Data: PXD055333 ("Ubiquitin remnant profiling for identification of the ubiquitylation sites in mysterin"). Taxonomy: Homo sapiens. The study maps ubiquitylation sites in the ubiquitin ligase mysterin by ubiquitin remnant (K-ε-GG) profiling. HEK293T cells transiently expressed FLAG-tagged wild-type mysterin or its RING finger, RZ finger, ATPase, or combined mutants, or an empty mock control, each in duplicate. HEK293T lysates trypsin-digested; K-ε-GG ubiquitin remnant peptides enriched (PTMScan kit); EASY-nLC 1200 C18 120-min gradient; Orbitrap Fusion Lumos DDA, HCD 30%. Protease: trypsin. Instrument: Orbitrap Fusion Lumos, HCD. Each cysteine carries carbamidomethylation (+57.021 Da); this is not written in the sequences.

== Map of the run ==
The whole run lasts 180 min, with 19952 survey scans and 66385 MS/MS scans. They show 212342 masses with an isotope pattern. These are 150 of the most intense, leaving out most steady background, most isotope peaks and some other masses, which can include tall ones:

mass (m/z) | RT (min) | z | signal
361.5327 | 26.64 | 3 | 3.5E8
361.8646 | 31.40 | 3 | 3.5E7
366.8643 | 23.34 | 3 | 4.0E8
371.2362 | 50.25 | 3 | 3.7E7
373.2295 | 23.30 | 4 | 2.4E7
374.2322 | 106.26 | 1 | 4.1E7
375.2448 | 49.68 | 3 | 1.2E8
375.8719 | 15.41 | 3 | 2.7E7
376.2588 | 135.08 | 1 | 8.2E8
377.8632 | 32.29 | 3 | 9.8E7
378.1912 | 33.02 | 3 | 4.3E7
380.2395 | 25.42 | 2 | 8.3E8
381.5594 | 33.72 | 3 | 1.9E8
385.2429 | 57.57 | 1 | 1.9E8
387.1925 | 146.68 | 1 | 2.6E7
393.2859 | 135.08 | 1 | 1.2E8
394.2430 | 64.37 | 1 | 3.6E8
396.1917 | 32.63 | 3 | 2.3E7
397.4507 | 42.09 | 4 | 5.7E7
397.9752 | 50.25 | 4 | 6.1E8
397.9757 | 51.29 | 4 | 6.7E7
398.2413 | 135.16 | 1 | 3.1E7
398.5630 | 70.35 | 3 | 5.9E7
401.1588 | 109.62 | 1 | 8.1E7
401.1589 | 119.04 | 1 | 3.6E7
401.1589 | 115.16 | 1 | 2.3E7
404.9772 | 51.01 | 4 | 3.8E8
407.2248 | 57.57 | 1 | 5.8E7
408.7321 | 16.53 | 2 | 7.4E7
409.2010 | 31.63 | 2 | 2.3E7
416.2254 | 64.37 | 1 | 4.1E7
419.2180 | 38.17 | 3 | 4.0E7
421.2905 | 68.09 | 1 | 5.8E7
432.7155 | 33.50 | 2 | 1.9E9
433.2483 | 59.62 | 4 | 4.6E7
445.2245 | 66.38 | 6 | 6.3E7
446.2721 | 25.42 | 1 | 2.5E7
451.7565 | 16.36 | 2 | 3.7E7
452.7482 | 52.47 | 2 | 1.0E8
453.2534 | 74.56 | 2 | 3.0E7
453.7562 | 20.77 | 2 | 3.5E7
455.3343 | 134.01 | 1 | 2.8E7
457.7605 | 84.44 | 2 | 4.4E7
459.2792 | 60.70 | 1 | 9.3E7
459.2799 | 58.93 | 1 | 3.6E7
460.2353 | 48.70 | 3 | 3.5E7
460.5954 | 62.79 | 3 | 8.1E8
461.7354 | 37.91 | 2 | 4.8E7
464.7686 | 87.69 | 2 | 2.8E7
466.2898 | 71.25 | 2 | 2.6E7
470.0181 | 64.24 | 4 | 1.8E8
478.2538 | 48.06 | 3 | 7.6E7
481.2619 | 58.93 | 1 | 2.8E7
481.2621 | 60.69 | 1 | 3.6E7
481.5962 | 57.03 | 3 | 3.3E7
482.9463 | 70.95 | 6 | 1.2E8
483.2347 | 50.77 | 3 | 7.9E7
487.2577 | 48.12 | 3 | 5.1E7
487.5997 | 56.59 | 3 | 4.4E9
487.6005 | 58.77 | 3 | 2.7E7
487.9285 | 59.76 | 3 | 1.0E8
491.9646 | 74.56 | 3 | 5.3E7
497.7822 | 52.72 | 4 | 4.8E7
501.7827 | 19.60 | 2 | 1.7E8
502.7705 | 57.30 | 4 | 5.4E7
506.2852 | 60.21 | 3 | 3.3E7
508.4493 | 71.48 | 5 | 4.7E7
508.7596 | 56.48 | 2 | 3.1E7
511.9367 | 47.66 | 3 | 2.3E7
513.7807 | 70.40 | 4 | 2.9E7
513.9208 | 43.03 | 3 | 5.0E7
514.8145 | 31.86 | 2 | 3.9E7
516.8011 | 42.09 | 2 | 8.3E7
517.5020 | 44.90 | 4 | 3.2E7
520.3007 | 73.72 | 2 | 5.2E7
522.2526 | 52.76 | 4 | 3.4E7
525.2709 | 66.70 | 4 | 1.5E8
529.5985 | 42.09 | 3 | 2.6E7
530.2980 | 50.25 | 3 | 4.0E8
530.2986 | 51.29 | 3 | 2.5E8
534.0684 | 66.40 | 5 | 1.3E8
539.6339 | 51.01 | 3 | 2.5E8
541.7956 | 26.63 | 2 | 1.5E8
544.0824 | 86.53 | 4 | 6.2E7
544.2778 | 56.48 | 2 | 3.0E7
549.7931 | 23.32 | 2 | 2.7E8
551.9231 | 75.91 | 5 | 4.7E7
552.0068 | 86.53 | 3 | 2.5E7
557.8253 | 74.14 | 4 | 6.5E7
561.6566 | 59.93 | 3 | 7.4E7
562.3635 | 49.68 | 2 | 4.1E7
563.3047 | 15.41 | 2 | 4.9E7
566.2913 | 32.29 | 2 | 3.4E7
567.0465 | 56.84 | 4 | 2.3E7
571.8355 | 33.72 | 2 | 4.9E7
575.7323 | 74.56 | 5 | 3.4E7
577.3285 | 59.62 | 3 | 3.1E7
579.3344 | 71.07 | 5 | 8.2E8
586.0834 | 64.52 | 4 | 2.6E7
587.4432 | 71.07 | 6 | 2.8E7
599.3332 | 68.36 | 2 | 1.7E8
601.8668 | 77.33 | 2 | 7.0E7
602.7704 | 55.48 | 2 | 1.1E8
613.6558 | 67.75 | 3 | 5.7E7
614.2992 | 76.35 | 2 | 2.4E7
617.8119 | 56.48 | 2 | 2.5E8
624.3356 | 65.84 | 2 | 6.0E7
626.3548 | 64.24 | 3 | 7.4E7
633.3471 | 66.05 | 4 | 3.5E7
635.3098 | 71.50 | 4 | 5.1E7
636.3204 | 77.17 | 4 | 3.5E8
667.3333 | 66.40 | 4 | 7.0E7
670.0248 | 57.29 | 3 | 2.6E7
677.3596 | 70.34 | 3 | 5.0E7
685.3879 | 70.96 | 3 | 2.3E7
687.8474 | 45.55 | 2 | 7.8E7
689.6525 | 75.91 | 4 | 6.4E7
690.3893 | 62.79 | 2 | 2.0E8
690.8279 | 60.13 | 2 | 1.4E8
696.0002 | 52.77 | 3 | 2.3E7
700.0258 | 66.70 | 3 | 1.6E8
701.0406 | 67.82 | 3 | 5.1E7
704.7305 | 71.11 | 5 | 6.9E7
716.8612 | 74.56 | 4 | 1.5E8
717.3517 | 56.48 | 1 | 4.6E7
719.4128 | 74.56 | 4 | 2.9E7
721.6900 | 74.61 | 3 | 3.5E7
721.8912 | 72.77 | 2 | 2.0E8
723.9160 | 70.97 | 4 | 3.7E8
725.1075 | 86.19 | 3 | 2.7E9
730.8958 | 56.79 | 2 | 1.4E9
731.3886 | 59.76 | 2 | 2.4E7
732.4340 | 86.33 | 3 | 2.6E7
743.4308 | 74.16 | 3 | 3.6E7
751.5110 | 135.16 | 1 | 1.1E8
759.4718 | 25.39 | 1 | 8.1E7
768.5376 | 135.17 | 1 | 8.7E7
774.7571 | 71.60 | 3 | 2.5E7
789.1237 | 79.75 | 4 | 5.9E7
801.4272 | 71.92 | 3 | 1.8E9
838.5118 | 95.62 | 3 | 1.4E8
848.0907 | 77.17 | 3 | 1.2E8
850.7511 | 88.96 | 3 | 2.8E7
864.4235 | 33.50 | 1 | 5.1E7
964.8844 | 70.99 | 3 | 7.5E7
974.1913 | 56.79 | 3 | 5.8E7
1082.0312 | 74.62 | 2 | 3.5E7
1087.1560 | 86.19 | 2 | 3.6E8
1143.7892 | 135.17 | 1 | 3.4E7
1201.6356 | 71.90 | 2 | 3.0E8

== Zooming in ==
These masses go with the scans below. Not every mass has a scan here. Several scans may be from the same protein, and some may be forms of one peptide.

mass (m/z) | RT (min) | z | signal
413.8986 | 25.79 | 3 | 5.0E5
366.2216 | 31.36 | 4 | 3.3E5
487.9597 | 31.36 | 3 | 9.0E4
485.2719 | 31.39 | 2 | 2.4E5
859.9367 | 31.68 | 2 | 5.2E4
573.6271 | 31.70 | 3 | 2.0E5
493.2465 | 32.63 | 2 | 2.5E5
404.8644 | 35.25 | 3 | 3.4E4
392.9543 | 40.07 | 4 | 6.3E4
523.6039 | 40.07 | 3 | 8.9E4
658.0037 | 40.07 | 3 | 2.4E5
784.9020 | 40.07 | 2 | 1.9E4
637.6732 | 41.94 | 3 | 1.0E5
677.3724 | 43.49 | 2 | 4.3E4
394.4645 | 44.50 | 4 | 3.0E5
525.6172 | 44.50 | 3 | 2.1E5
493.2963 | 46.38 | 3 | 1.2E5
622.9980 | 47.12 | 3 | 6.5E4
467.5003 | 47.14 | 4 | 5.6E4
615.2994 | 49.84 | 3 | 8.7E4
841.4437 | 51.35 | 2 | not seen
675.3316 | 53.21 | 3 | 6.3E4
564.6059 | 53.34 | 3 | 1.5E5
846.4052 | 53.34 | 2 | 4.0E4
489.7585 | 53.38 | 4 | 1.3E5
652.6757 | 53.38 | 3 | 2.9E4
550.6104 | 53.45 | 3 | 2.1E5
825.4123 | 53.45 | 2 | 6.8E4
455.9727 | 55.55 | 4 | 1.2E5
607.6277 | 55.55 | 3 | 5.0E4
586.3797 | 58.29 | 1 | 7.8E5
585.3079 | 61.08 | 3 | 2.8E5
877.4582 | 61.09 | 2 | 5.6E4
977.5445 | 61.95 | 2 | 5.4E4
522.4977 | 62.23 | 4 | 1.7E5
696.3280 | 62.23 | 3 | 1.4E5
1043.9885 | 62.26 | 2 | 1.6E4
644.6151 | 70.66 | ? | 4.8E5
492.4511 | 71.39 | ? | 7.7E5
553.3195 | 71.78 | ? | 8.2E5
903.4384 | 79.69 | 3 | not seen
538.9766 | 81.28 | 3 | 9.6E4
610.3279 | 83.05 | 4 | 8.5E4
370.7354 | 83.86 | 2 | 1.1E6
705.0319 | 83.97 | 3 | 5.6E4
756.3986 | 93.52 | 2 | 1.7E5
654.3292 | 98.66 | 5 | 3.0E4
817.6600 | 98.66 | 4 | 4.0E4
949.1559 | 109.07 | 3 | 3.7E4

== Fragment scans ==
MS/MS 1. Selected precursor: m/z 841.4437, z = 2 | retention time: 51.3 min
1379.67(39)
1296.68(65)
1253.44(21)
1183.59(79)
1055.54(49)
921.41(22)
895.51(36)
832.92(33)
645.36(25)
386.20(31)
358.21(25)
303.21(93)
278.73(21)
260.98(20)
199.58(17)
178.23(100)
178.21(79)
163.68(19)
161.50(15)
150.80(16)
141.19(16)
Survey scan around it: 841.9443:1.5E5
Possible sequences:
#1 GGASIIQCHILNDKR	highly likely
Source protein: WD repeat-containing protein 48 (WDR48, Q8TAF3)
Matched peaks:
y2: 303.21
y9: 1183.59
y10: 1296.68
y8: 1055.54
b13: 1379.67
y7: 895.51
precursor-NH3^2+: 832.92
b5: 386.20
a5: 358.21
y5: 645.36

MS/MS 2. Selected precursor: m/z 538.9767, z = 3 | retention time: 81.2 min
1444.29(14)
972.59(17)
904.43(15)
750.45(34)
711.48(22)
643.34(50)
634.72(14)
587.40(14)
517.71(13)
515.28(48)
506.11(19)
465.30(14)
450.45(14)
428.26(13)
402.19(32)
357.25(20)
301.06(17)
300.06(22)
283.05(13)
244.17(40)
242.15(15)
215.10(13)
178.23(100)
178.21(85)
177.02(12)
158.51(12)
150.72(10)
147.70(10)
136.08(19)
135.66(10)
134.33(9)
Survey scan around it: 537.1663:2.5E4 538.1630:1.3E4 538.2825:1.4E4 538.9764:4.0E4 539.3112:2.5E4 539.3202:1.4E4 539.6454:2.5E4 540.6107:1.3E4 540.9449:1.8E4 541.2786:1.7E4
Possible sequences:
#1 RNMLQFNLQILPK	almost certain
Source protein: Eukaryotic translation initiation factor 3 subunit D (EIF3D, O15371)
Matched peaks:
b5: 643.34
b4: 515.28
y2: 244.17
b3: 402.19
y6: 711.48
y3: 357.25
y8: 972.59
b7: 904.43

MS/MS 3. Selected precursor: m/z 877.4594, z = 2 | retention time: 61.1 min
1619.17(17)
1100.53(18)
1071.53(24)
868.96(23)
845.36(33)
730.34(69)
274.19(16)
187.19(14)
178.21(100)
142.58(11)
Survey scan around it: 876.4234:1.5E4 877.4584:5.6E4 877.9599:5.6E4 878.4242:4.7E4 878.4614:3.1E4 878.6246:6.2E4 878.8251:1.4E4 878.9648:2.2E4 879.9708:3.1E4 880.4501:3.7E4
Possible sequences:
#1 QAK(gg)QLLIDPEDDVR	highly likely
Source protein: Cadherin-2 (CDH2, P19022)
Matched peaks:
y6: 730.34
y7: 845.36
y9: 1071.53
precursor-NH3^2+: 868.96
y2: 274.19

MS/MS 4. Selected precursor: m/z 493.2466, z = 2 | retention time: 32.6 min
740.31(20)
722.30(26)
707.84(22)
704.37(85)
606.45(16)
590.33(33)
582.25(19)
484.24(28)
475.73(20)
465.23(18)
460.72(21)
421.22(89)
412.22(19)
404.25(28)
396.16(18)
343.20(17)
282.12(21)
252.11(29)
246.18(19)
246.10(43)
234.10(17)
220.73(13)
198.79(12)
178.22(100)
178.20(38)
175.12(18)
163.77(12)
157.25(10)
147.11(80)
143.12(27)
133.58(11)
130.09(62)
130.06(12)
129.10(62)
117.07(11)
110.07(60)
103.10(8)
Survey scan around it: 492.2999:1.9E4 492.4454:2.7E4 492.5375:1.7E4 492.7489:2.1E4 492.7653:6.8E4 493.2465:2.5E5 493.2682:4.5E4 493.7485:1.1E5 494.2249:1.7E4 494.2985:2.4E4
Possible sequences:
#1 GSHNWGTVK	almost certain
Source protein: SERPINE1 mRNA-binding protein 1 (SERBP1, Q8NC51)
Matched peaks:
y7^2+: 421.22
y6: 704.37
y1: 147.11
y1-H2O: 129.10
y1-NH3: 130.09
Imm-H: 110.07
y5: 590.33
HN internal: 252.11
precursor-H2O^2+: 484.24
y4: 404.25
b7-H2O: 722.30
b3: 282.12
b7: 740.31
y2: 246.18
b5: 582.25
y7-H2O^2+: 412.22
b4: 396.16
a2: 117.07

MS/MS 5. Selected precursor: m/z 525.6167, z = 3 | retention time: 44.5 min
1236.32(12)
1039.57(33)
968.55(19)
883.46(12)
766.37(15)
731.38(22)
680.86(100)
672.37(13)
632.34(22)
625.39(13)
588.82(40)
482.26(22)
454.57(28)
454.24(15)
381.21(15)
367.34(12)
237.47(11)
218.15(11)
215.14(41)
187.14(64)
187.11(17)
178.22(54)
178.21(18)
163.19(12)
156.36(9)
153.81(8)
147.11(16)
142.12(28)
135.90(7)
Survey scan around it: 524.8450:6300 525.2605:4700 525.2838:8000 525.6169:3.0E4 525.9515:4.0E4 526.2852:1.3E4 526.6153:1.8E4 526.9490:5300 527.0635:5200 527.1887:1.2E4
Possible sequences:
#1 ITPSHAMK(gg)ITYAK	almost certain
Source protein: U2 small nuclear ribonucleoprotein B'' (SNRPB2, P08579)
Matched peaks:
y11^2+: 680.86
a2: 187.14
b2: 215.14
y9^2+: 588.82
y8: 1039.57
y10^2+: 632.34
y4: 482.26
y12^2+: 731.38
y1: 147.11
y3: 381.21
y11^3+: 454.24
y2: 218.15

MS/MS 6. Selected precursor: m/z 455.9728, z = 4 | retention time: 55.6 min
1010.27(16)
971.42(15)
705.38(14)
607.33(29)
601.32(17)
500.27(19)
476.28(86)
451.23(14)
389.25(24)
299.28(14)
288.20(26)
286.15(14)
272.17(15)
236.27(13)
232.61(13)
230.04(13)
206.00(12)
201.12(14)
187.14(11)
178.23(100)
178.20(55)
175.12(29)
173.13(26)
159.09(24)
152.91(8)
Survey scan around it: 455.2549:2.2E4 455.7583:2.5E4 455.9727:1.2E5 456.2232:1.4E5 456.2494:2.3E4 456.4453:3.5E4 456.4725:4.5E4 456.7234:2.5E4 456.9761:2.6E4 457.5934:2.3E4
Possible sequences:
#1 VWNAHK(gg)GFCMSTLR	highly likely
Source protein: WD repeat-containing protein 48 (WDR48, Q8TAF3)
Matched peaks:
y4: 476.28
y1: 175.12
y5: 607.33
y2: 288.20
Imm-W: 159.09
y3: 389.25
b2: 286.15

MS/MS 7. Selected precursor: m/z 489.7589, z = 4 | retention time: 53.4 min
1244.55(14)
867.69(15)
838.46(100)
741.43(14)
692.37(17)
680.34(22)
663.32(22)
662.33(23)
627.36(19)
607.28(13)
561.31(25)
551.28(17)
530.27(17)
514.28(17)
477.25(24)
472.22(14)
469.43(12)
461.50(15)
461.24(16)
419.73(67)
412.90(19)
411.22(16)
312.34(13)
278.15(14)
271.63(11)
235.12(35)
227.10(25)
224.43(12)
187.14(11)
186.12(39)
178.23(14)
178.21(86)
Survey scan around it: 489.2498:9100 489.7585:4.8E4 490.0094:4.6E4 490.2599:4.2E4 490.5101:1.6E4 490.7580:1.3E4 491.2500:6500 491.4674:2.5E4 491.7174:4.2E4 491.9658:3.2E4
Possible sequences:
#1 HPELADK(gg)NVPNLHVMK	highly likely
Source protein: Small ribosomal subunit protein eS10 (RPS10, P46783) (or a close relative)
Matched peaks:
y7: 838.46
y7^2+: 419.73
b2: 235.12
PNLHV internal: 561.31
PE internal: 227.10
b4: 477.25
b6: 663.32
y5: 627.36
b5-H2O: 530.27
y4: 514.28
y7-NH3^2+: 411.22
y2: 278.15
DK(gg)N internal: 472.22

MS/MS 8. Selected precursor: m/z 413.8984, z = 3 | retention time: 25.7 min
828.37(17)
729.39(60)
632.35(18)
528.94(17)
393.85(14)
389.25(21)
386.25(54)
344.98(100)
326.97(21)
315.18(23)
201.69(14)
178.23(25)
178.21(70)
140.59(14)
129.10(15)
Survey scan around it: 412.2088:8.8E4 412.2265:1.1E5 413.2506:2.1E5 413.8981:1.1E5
Possible sequences:
#1 RSAVPPGADK(gg)K	highly likely
Source protein: Small ribosomal subunit protein eS10 (RPS10, P46783)
Matched peaks:
y6: 729.39
b3: 315.18
y2: 389.25
y5: 632.35
y1-H2O: 129.10

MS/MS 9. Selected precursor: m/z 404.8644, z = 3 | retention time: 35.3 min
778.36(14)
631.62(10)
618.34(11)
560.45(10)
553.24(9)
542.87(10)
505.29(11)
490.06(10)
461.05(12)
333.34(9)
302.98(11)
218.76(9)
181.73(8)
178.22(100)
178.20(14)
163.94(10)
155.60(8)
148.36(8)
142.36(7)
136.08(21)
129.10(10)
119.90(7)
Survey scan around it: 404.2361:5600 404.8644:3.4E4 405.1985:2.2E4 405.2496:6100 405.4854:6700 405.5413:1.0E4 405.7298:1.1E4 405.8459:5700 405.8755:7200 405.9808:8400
Possible sequences:
#1 YASLCGK(gg)SGR	about even
Source protein: Serine/threonine-protein kinase mTOR (MTOR, P42345), if the peptide is right
Matched peaks:
Imm-Y: 136.08
y6: 778.36
y5: 618.34

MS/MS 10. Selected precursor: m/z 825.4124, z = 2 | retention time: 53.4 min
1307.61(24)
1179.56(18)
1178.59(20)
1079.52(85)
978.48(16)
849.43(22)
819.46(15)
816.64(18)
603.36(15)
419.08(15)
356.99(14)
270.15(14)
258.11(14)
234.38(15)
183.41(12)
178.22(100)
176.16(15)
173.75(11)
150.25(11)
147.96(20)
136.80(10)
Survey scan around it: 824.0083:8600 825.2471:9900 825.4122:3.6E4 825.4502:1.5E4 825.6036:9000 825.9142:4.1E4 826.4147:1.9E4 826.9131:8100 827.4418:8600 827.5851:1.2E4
Possible sequences:
#1 TLQEVTEMDSVK(gg)R	almost certain
Source protein: Epiplakin (EPPK1, P58107)
Matched peaks:
y8: 1079.52
y10: 1307.61
y6: 849.43
y9: 1178.59
y7: 978.48
y4: 603.36

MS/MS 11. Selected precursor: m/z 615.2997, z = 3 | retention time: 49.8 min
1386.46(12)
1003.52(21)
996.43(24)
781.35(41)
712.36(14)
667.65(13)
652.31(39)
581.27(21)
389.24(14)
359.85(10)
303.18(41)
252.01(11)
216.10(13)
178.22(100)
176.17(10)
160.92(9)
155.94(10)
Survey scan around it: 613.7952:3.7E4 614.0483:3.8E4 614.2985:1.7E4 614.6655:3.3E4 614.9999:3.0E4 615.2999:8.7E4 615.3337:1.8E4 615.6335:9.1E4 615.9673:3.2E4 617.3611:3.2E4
Possible sequences:
#1 VEK(gg)YTISQEAYDQR	highly likely
Source protein: Tubulin-folding cofactor B (TBCB, Q99426)
Matched peaks:
y6: 781.35
y2: 303.18
y5: 652.31
y8: 996.43
y4: 581.27
SQ internal: 216.10

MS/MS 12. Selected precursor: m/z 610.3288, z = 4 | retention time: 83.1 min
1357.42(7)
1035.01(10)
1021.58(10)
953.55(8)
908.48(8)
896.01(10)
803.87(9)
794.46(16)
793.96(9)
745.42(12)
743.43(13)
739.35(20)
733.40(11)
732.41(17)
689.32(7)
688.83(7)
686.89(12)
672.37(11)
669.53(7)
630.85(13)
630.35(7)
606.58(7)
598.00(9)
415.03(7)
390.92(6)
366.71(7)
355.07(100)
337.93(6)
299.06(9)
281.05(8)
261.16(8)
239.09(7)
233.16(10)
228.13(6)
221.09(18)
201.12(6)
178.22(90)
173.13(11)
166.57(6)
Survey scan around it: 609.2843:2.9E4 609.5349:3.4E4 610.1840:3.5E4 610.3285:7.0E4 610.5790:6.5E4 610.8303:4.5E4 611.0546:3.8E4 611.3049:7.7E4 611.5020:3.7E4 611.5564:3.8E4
Possible sequences:
#1 QDYQLGFTLIWKNVPKTQMK	highly likely
Source protein: Aminoacyl tRNA synthase complex-interacting multifunctional protein 2 (AIMP2, Q13155)
Matched peaks:
y6: 732.41
y13^2+ isotope: 794.46
y12^2+: 743.43
y11^2+: 686.89
y15^2+: 896.01
y13^2+: 793.96
y10^2+: 630.35
y6^2+: 366.71

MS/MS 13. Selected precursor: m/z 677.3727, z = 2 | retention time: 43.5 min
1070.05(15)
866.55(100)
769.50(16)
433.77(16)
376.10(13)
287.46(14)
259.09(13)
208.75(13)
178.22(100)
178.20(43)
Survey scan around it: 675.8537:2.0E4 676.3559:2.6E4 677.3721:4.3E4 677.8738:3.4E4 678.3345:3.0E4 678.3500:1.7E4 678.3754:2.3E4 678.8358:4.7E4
Possible sequences:
#1 EETQPPVALK(gg)K	more likely than not
#2 EETQPPVALKK(gg)	less likely
The site of the modification is ambiguous.
Source protein: SERPINE1 mRNA-binding protein 1 (SERBP1, Q8NC51)
Matched peaks for the leading candidate:
y7: 866.55
y7^2+: 433.77
y6: 769.50
b2: 259.09

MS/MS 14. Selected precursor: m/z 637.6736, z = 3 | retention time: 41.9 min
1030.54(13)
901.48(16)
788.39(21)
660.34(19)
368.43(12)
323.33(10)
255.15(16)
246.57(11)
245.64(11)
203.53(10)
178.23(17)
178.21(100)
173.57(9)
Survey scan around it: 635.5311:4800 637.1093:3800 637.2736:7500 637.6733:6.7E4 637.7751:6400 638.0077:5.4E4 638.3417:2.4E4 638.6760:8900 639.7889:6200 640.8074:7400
Possible sequences:
#1 GSKPGK(gg)NVQLQENEIR	about even
#2 GSK(gg)PGKNVQLQENEIR	less likely
The site of the modification is ambiguous.
Source protein: Serine/threonine-protein phosphatase PP1-gamma catalytic subunit (PPP1CC, P36873), if the peptide is right
Matched peaks for the leading candidate:
y6: 788.39
y5: 660.34
b3-H2O: 255.15
y7: 901.48

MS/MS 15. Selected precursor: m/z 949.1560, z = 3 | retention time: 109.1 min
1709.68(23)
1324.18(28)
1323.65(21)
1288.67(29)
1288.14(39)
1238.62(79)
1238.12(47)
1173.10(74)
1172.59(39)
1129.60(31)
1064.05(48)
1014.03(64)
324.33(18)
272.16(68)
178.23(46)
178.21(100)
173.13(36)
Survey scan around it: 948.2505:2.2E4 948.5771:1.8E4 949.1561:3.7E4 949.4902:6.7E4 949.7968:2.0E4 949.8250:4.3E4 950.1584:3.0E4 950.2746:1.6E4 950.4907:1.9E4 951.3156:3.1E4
Possible sequences:
#1 SLAVMSMVGYILGLGDRHPSNLMLDR	about even
Source protein: Serine/threonine-protein kinase mTOR (MTOR, P42345), if the peptide is right
Matched peaks:
y22^2+ isotope: 1238.62
y21^2+ isotope: 1173.10
b3: 272.16
y18^2+: 1014.03
y22^2+: 1238.12
y21^2+: 1172.59
a2: 173.13

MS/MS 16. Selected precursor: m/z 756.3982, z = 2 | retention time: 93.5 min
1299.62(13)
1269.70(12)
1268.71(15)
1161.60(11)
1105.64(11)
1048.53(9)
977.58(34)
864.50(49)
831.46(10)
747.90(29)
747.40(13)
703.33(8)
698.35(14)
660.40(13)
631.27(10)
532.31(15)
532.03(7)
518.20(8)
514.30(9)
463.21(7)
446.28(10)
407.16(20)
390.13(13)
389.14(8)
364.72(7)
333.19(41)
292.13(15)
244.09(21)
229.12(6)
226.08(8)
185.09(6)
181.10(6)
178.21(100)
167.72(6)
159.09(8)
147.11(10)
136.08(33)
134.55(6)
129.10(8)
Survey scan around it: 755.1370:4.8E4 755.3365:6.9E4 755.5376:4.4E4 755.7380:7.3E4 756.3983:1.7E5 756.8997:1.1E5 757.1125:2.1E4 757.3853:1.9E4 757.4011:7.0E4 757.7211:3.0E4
Possible sequences:
#1 QDYQLGFTLIWK	almost certain
Source protein: Aminoacyl tRNA synthase complex-interacting multifunctional protein 2 (AIMP2, Q13155)
Matched peaks:
y7: 864.50
y2: 333.19
y8: 977.58
Imm-Y: 136.08
precursor-NH3^2+: 747.90
b2: 244.09
b3: 407.16
y10: 1268.71
YQ internal: 292.13
b3-NH3: 390.13
y5: 660.40
precursor-H2O^2+: 747.40
b10-H2O: 1161.60
y9: 1105.64
y3: 446.28
b5-NH3: 631.27
y1: 147.11
TLIW internal: 514.30
b3-H2O: 389.14
b2-H2O: 226.08
y1-H2O: 129.10
b4-NH3: 518.20
Imm-W: 159.09

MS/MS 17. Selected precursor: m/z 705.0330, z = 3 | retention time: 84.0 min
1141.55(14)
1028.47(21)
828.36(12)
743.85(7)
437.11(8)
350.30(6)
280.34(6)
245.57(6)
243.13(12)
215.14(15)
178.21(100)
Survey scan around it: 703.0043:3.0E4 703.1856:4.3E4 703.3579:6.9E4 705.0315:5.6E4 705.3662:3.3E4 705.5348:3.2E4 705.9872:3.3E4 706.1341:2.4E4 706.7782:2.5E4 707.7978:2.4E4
Possible sequences:
#1 IETATTLK(gg)LTVDDFEFR	highly likely
Source protein: Importin-11 (IPO11, Q9UI26)
Matched peaks:
y8: 1028.47
a2: 215.14
y9: 1141.55
b2: 243.13
y6: 828.36

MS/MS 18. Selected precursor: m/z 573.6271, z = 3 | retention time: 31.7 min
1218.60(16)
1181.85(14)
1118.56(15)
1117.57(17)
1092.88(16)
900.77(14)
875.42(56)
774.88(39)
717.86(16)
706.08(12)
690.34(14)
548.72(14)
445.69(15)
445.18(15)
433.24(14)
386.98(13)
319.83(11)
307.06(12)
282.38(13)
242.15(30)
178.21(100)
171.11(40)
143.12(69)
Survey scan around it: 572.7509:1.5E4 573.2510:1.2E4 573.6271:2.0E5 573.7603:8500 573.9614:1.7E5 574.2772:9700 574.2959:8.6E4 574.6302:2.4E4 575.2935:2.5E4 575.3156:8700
Possible sequences:
#1 AVAATSTK(gg)GQEQSAQK	highly likely
Source protein: SEC23-interacting protein (SEC23IP, Q9Y6Y8)
Matched peaks:
a2: 143.12
y8: 875.42
b2: 171.11
y14^2+: 774.88
b3: 242.15
y9: 1117.57
y10: 1218.60
y4: 433.24
y6: 690.34

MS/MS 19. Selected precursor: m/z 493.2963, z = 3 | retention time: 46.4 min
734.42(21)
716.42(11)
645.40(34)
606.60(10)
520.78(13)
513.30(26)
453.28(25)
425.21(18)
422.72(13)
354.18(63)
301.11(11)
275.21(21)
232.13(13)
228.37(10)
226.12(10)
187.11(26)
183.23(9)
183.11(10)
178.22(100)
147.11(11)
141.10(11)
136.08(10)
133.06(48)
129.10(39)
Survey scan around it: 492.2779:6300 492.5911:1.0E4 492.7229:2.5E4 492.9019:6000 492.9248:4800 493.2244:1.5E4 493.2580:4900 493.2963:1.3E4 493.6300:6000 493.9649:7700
Possible sequences:
#1 KNPLPPSVGVVDKK	highly likely
Source protein: SERPINE1 mRNA-binding protein 1 (SERBP1, Q8NC51)
Matched peaks:
y1-H2O: 129.10
y6: 645.40
y3-NH3^2+: 187.11
y10^2+: 513.30
b4: 453.28
y2: 275.21
b7: 734.42
y1: 147.11

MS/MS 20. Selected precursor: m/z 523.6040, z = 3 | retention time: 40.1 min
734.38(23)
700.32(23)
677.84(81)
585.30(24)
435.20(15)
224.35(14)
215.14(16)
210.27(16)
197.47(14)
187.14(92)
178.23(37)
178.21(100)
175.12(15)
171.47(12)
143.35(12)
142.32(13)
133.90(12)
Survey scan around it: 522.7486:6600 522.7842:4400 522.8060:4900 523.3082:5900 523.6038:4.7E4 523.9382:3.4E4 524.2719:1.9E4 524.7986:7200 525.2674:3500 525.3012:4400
Possible sequences:
#1 TLANNK(gg)LHQMER	almost certain
Source protein: HAUS augmin-like complex subunit 3 (HAUS3, Q68CZ6)
Matched peaks:
a2: 187.14
y10^2+: 677.84
y8^2+: 585.30
y11^2+: 734.38
y5: 700.32
b2: 215.14
y1: 175.12
y3: 435.20

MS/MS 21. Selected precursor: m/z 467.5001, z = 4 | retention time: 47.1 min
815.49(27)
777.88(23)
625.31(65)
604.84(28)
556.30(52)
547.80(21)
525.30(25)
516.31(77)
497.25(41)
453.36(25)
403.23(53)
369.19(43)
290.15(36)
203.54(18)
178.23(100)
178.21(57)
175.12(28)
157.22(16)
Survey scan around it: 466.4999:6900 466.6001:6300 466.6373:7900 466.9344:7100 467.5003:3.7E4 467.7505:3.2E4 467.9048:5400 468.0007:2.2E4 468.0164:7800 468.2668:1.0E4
Possible sequences:
#1 RPDQQLQGEGK(gg)IIDR	almost certain
Source protein: SERPINE1 mRNA-binding protein 1 (SERBP1, Q8NC51)
Matched peaks:
y4: 516.31
b5: 625.31
y3: 403.23
y9-H2O^2+: 556.30
b3: 369.19
b4: 497.25
y2: 290.15
y1: 175.12

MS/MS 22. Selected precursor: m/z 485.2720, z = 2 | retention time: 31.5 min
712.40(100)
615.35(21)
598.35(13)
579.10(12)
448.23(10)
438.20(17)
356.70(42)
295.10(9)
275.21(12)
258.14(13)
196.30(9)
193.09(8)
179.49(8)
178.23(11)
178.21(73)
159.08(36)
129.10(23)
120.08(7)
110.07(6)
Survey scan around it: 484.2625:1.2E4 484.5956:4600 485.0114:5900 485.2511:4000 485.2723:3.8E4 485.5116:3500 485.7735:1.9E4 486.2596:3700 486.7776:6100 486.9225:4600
Possible sequences:
#1 SAVPPGADKK	highly likely
Source protein: Small ribosomal subunit protein eS10 (RPS10, P46783)
Matched peaks:
y7: 712.40
y7^2+: 356.70
b2: 159.08
y1-H2O: 129.10
y6: 615.35
PPGAD internal: 438.20
b3: 258.14
y2: 275.21

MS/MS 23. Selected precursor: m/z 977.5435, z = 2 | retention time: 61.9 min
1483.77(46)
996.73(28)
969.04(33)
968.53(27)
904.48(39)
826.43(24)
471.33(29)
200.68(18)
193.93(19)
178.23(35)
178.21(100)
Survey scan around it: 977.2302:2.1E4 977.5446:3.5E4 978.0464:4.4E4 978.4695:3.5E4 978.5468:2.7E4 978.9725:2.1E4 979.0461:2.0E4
Possible sequences:
#1 RGFVFITFKEEEPVKK	about even
Source protein: Heterogeneous nuclear ribonucleoprotein A/B (HNRNPAB, Q99729), if the peptide is right
Matched peaks:
b12: 1483.77
b15^2+: 904.48
precursor-NH3^2+: 969.04
y4: 471.33
b8: 968.53

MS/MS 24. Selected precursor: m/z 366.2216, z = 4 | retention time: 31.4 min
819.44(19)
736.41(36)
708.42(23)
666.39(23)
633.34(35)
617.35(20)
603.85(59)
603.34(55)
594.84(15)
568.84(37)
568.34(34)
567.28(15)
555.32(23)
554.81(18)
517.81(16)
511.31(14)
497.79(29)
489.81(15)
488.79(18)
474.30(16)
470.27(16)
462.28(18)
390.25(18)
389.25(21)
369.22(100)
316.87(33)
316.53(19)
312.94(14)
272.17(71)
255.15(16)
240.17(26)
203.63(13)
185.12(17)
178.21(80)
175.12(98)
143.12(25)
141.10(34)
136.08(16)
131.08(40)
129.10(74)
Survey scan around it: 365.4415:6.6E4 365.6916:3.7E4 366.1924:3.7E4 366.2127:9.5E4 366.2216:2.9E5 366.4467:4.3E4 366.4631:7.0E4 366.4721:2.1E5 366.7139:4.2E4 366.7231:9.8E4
Possible sequences:
#1 KKPNATRPVTPPR	almost certain
Source protein: Serine/threonine-protein phosphatase PP1-gamma catalytic subunit (PPP1CC, P36873)
Matched peaks:
y3: 369.22
y1: 175.12
b2^2+: 129.10
y2: 272.17
y11^2+: 603.34
y9^2+: 497.79
b2-NH3: 240.17
y6: 666.39
y10^2+: 554.81
y8^2+: 462.28
y9-H2O^2+: 488.79
y3^2+: 185.12
y2-NH3: 255.15
y4: 470.27
y11-NH3^2+: 594.84

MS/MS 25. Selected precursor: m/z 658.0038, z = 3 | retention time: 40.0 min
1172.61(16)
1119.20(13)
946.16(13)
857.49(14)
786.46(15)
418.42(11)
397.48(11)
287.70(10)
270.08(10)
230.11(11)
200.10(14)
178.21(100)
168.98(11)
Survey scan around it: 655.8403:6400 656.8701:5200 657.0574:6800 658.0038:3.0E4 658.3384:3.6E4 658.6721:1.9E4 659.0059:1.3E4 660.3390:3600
Possible sequences:
#1 SAAQAAAQTNSNAAGK(gg)QLR	about even
Source protein: SERPINE1 mRNA-binding protein 1 (SERBP1, Q8NC51), if the peptide is right
Matched peaks:
y10: 1172.61
y6: 786.46
y7: 857.49
AAG internal: 200.10
b3: 230.11

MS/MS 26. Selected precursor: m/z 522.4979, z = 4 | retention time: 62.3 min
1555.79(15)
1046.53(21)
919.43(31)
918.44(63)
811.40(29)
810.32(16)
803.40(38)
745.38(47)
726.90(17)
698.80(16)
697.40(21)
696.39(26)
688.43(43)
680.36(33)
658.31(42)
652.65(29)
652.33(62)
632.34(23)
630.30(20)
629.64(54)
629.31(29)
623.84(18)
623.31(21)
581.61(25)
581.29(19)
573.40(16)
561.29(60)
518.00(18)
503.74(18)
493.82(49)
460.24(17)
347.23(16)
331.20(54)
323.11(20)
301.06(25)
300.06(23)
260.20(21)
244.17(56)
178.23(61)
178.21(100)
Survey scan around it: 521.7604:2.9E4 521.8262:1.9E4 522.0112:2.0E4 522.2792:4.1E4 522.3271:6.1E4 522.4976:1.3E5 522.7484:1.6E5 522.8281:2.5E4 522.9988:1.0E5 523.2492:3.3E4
Possible sequences:
#1 GGSGSHN(deam)WGTVKDELTESPK	highly likely
Source protein: SERPINE1 mRNA-binding protein 1 (SERBP1, Q8NC51)
Matched peaks:
y8: 918.44
y5: 561.29
y2: 244.17
y3: 331.20
y17^3+ isotope: 629.64
y13^2+: 745.38
y18^3+: 658.31
y7: 803.40
y17^3+: 629.31
y9: 1046.53
y15^3+: 581.29
precursor-H2O^4+: 518.00
y11^2+: 623.84
y4: 460.24
b14-NH3^2+: 698.80

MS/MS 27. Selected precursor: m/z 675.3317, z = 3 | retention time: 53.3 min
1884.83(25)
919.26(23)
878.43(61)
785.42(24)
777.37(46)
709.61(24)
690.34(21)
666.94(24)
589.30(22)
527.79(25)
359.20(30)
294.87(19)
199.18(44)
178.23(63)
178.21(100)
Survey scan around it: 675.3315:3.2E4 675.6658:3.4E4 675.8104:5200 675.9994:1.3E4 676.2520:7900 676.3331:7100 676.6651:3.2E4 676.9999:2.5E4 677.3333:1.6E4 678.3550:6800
Possible sequences:
#1 LLCGK(gg)ETMVTSTTEPSR	highly likely
Source protein: Glucosidase 2 subunit beta (PRKCSH, P14314)
Matched peaks:
y8: 878.43
y7: 777.37
a2: 199.18
y3: 359.20
y5: 589.30
y6: 690.34

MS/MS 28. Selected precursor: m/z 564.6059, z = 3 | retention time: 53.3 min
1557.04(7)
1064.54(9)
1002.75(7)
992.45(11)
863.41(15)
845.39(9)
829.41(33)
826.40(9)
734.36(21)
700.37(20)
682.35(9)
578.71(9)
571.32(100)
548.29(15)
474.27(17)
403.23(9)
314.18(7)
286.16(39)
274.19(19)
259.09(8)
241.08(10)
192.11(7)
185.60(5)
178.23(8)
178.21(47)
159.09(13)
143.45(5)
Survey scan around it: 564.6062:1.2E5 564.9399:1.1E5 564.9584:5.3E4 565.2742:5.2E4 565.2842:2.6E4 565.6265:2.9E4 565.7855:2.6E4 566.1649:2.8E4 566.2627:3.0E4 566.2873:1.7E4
Possible sequences:
#1 K(gg)AAYWEEEPAEVR	almost certain
Source protein: SEC23-interacting protein (SEC23IP, Q9Y6Y8)
Matched peaks:
y5: 571.32
y5^2+: 286.16
y7: 829.41
b5: 734.36
y6: 700.37
y2: 274.19
y4: 474.27
b4: 548.29
b6: 863.41
Imm-W: 159.09
b7: 992.45
EE-H2O internal: 241.08
b6-H2O: 845.39
y3: 403.23
y6-H2O: 682.35
EE internal: 259.09
b2: 314.18

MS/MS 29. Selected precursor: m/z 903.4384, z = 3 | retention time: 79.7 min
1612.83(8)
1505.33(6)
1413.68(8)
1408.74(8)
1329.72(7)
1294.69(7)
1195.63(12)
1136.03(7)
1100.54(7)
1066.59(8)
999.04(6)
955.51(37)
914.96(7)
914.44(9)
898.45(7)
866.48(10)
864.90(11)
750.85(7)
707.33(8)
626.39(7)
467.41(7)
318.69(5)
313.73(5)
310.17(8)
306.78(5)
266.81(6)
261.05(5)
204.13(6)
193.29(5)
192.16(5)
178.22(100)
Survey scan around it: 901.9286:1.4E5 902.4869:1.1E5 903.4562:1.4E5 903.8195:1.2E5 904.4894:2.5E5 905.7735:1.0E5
Possible sequences:
#1 (pyro)-QVVEAEK(gg)VVESPDFSKDEDYLGK	highly likely
Source protein: SEC23-interacting protein (SEC23IP, Q9Y6Y8)
Matched peaks:
y15^2+: 864.90
y16^2+: 914.44
b3: 310.17
y12^2+: 707.33
y13^2+: 750.85
y2: 204.13

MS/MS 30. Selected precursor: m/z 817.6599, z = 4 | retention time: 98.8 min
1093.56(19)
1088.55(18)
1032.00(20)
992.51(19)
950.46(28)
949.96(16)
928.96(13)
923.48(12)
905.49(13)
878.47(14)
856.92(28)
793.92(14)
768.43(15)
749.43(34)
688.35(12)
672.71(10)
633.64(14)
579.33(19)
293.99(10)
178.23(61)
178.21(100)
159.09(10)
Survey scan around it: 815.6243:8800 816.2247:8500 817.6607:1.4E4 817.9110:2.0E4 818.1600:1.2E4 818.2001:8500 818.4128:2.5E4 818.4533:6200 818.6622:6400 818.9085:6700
Possible sequences:
#1 GYVKEQFAWRHFYWYLTNEGIQYLR	highly likely
Source protein: Small ribosomal subunit protein eS10 (RPS10, P46783)
Matched peaks:
y6: 749.43
b13^2+: 856.92
y8: 992.51
y9: 1093.56
y4: 579.33
b14^2+: 949.96
y7: 878.47
b14^3+: 633.64
Imm-W: 159.09

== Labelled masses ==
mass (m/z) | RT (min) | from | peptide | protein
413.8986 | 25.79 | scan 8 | RSAVPPGADK(gg)K | RPS10
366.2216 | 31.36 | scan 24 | KKPNATRPVTPPR | PPP1CC
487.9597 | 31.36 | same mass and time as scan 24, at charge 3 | KKPNATRPVTPPR | PPP1CC
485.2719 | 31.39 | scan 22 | SAVPPGADKK | RPS10
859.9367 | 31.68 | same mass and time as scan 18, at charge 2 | AVAATSTK(gg)GQEQSAQK | SEC23IP
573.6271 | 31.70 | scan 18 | AVAATSTK(gg)GQEQSAQK | SEC23IP
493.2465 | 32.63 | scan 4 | GSHNWGTVK | SERBP1
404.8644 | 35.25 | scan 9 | YASLCGK(gg)SGR (uncertain) | MTOR, if the peptide is right
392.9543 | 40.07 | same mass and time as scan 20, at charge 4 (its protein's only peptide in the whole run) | TLANNK(gg)LHQMER | HAUS3 (rests on one peptide)
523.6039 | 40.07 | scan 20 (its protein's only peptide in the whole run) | TLANNK(gg)LHQMER | HAUS3 (rests on one peptide)
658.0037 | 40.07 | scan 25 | SAAQAAAQTNSNAAGK(gg)QLR (uncertain) | SERBP1, if the peptide is right
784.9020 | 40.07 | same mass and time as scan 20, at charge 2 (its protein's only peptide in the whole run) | TLANNK(gg)LHQMER | HAUS3 (rests on one peptide)
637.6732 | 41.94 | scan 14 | GSKPGK(gg)NVQLQENEIR (only a guess) | PPP1CC, if the peptide is right
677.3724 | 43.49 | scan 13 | EETQPPVALK(gg)K (site uncertain) | SERBP1
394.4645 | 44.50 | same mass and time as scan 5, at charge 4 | ITPSHAMK(gg)ITYAK | SNRPB2
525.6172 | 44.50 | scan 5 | ITPSHAMK(gg)ITYAK | SNRPB2
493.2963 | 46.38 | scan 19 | KNPLPPSVGVVDKK | SERBP1
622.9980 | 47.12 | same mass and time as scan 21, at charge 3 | RPDQQLQGEGK(gg)IIDR | SERBP1
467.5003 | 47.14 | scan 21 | RPDQQLQGEGK(gg)IIDR | SERBP1
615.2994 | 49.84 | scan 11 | VEK(gg)YTISQEAYDQR | TBCB
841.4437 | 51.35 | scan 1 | GGASIIQCHILNDKR | WDR48
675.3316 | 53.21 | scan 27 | LLCGK(gg)ETMVTSTTEPSR | PRKCSH
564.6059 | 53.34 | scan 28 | K(gg)AAYWEEEPAEVR | SEC23IP
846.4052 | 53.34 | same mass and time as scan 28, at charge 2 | K(gg)AAYWEEEPAEVR | SEC23IP
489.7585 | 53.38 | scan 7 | HPELADK(gg)NVPNLHVMK | RPS10 (or a close relative)
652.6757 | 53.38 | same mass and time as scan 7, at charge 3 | HPELADK(gg)NVPNLHVMK | RPS10 (or a close relative)
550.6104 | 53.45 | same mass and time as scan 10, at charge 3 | TLQEVTEMDSVK(gg)R | EPPK1
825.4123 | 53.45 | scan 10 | TLQEVTEMDSVK(gg)R | EPPK1
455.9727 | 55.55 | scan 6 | VWNAHK(gg)GFCMSTLR | WDR48
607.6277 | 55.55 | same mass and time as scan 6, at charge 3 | VWNAHK(gg)GFCMSTLR | WDR48
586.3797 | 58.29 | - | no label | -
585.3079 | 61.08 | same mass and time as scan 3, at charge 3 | QAK(gg)QLLIDPEDDVR | CDH2
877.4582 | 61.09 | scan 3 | QAK(gg)QLLIDPEDDVR | CDH2
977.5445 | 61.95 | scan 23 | RGFVFITFKEEEPVKK (uncertain) | HNRNPAB, if the peptide is right
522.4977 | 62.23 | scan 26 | GGSGSHN(deam)WGTVKDELTESPK | SERBP1
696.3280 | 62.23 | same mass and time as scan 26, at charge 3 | GGSGSHN(deam)WGTVKDELTESPK | SERBP1
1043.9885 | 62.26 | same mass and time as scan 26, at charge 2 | GGSGSHN(deam)WGTVKDELTESPK | SERBP1
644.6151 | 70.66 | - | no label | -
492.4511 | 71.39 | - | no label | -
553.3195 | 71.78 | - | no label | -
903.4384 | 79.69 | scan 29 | (pyro)-QVVEAEK(gg)VVESPDFSKDEDYLGK | SEC23IP
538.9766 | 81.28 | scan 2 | RNMLQFNLQILPK | EIF3D
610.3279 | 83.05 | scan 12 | QDYQLGFTLIWKNVPKTQMK | AIMP2
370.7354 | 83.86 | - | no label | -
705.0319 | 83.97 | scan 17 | IETATTLK(gg)LTVDDFEFR | IPO11
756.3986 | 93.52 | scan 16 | QDYQLGFTLIWK | AIMP2
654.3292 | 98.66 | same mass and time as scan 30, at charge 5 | GYVKEQFAWRHFYWYLTNEGIQYLR | RPS10
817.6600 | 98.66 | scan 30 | GYVKEQFAWRHFYWYLTNEGIQYLR | RPS10
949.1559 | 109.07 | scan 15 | SLAVMSMVGYILGLGDRHPSNLMLDR (uncertain) | MTOR, if the peptide is right

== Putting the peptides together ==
- Scans 1 and 6: 2 peptides of WD repeat-containing protein 48 (WDR48, Q8TAF3). These scans cover residues 101-114 and 359-373 of its 677 residues.
- Scans 4, 13, 19, 21 and 26: 5 peptides of SERPINE1 mRNA-binding protein 1 (SERBP1, Q8NC51). These scans cover residues 79-103, 112-126 and 217-236 of its 408 residues. Scan 25 may belong here too.
- Scans 7, 8, 22 and 30: 4 peptides of Small ribosomal subunit protein eS10 (RPS10, P46783). These scans cover residues 32-47, 56-80 and 129-139 of its 165 residues. 1 of the peptides could also come from a close relative.
- Scans 12 and 16: 2 peptides of Aminoacyl tRNA synthase complex-interacting multifunctional protein 2 (AIMP2, Q13155). These scans cover residues 179-198 of its 320 residues.
- Scans 18, 28 and 29: 3 peptides of SEC23-interacting protein (SEC23IP, Q9Y6Y8). These scans cover residues 329-341, 716-731 and 916-938 of its 1000 residues.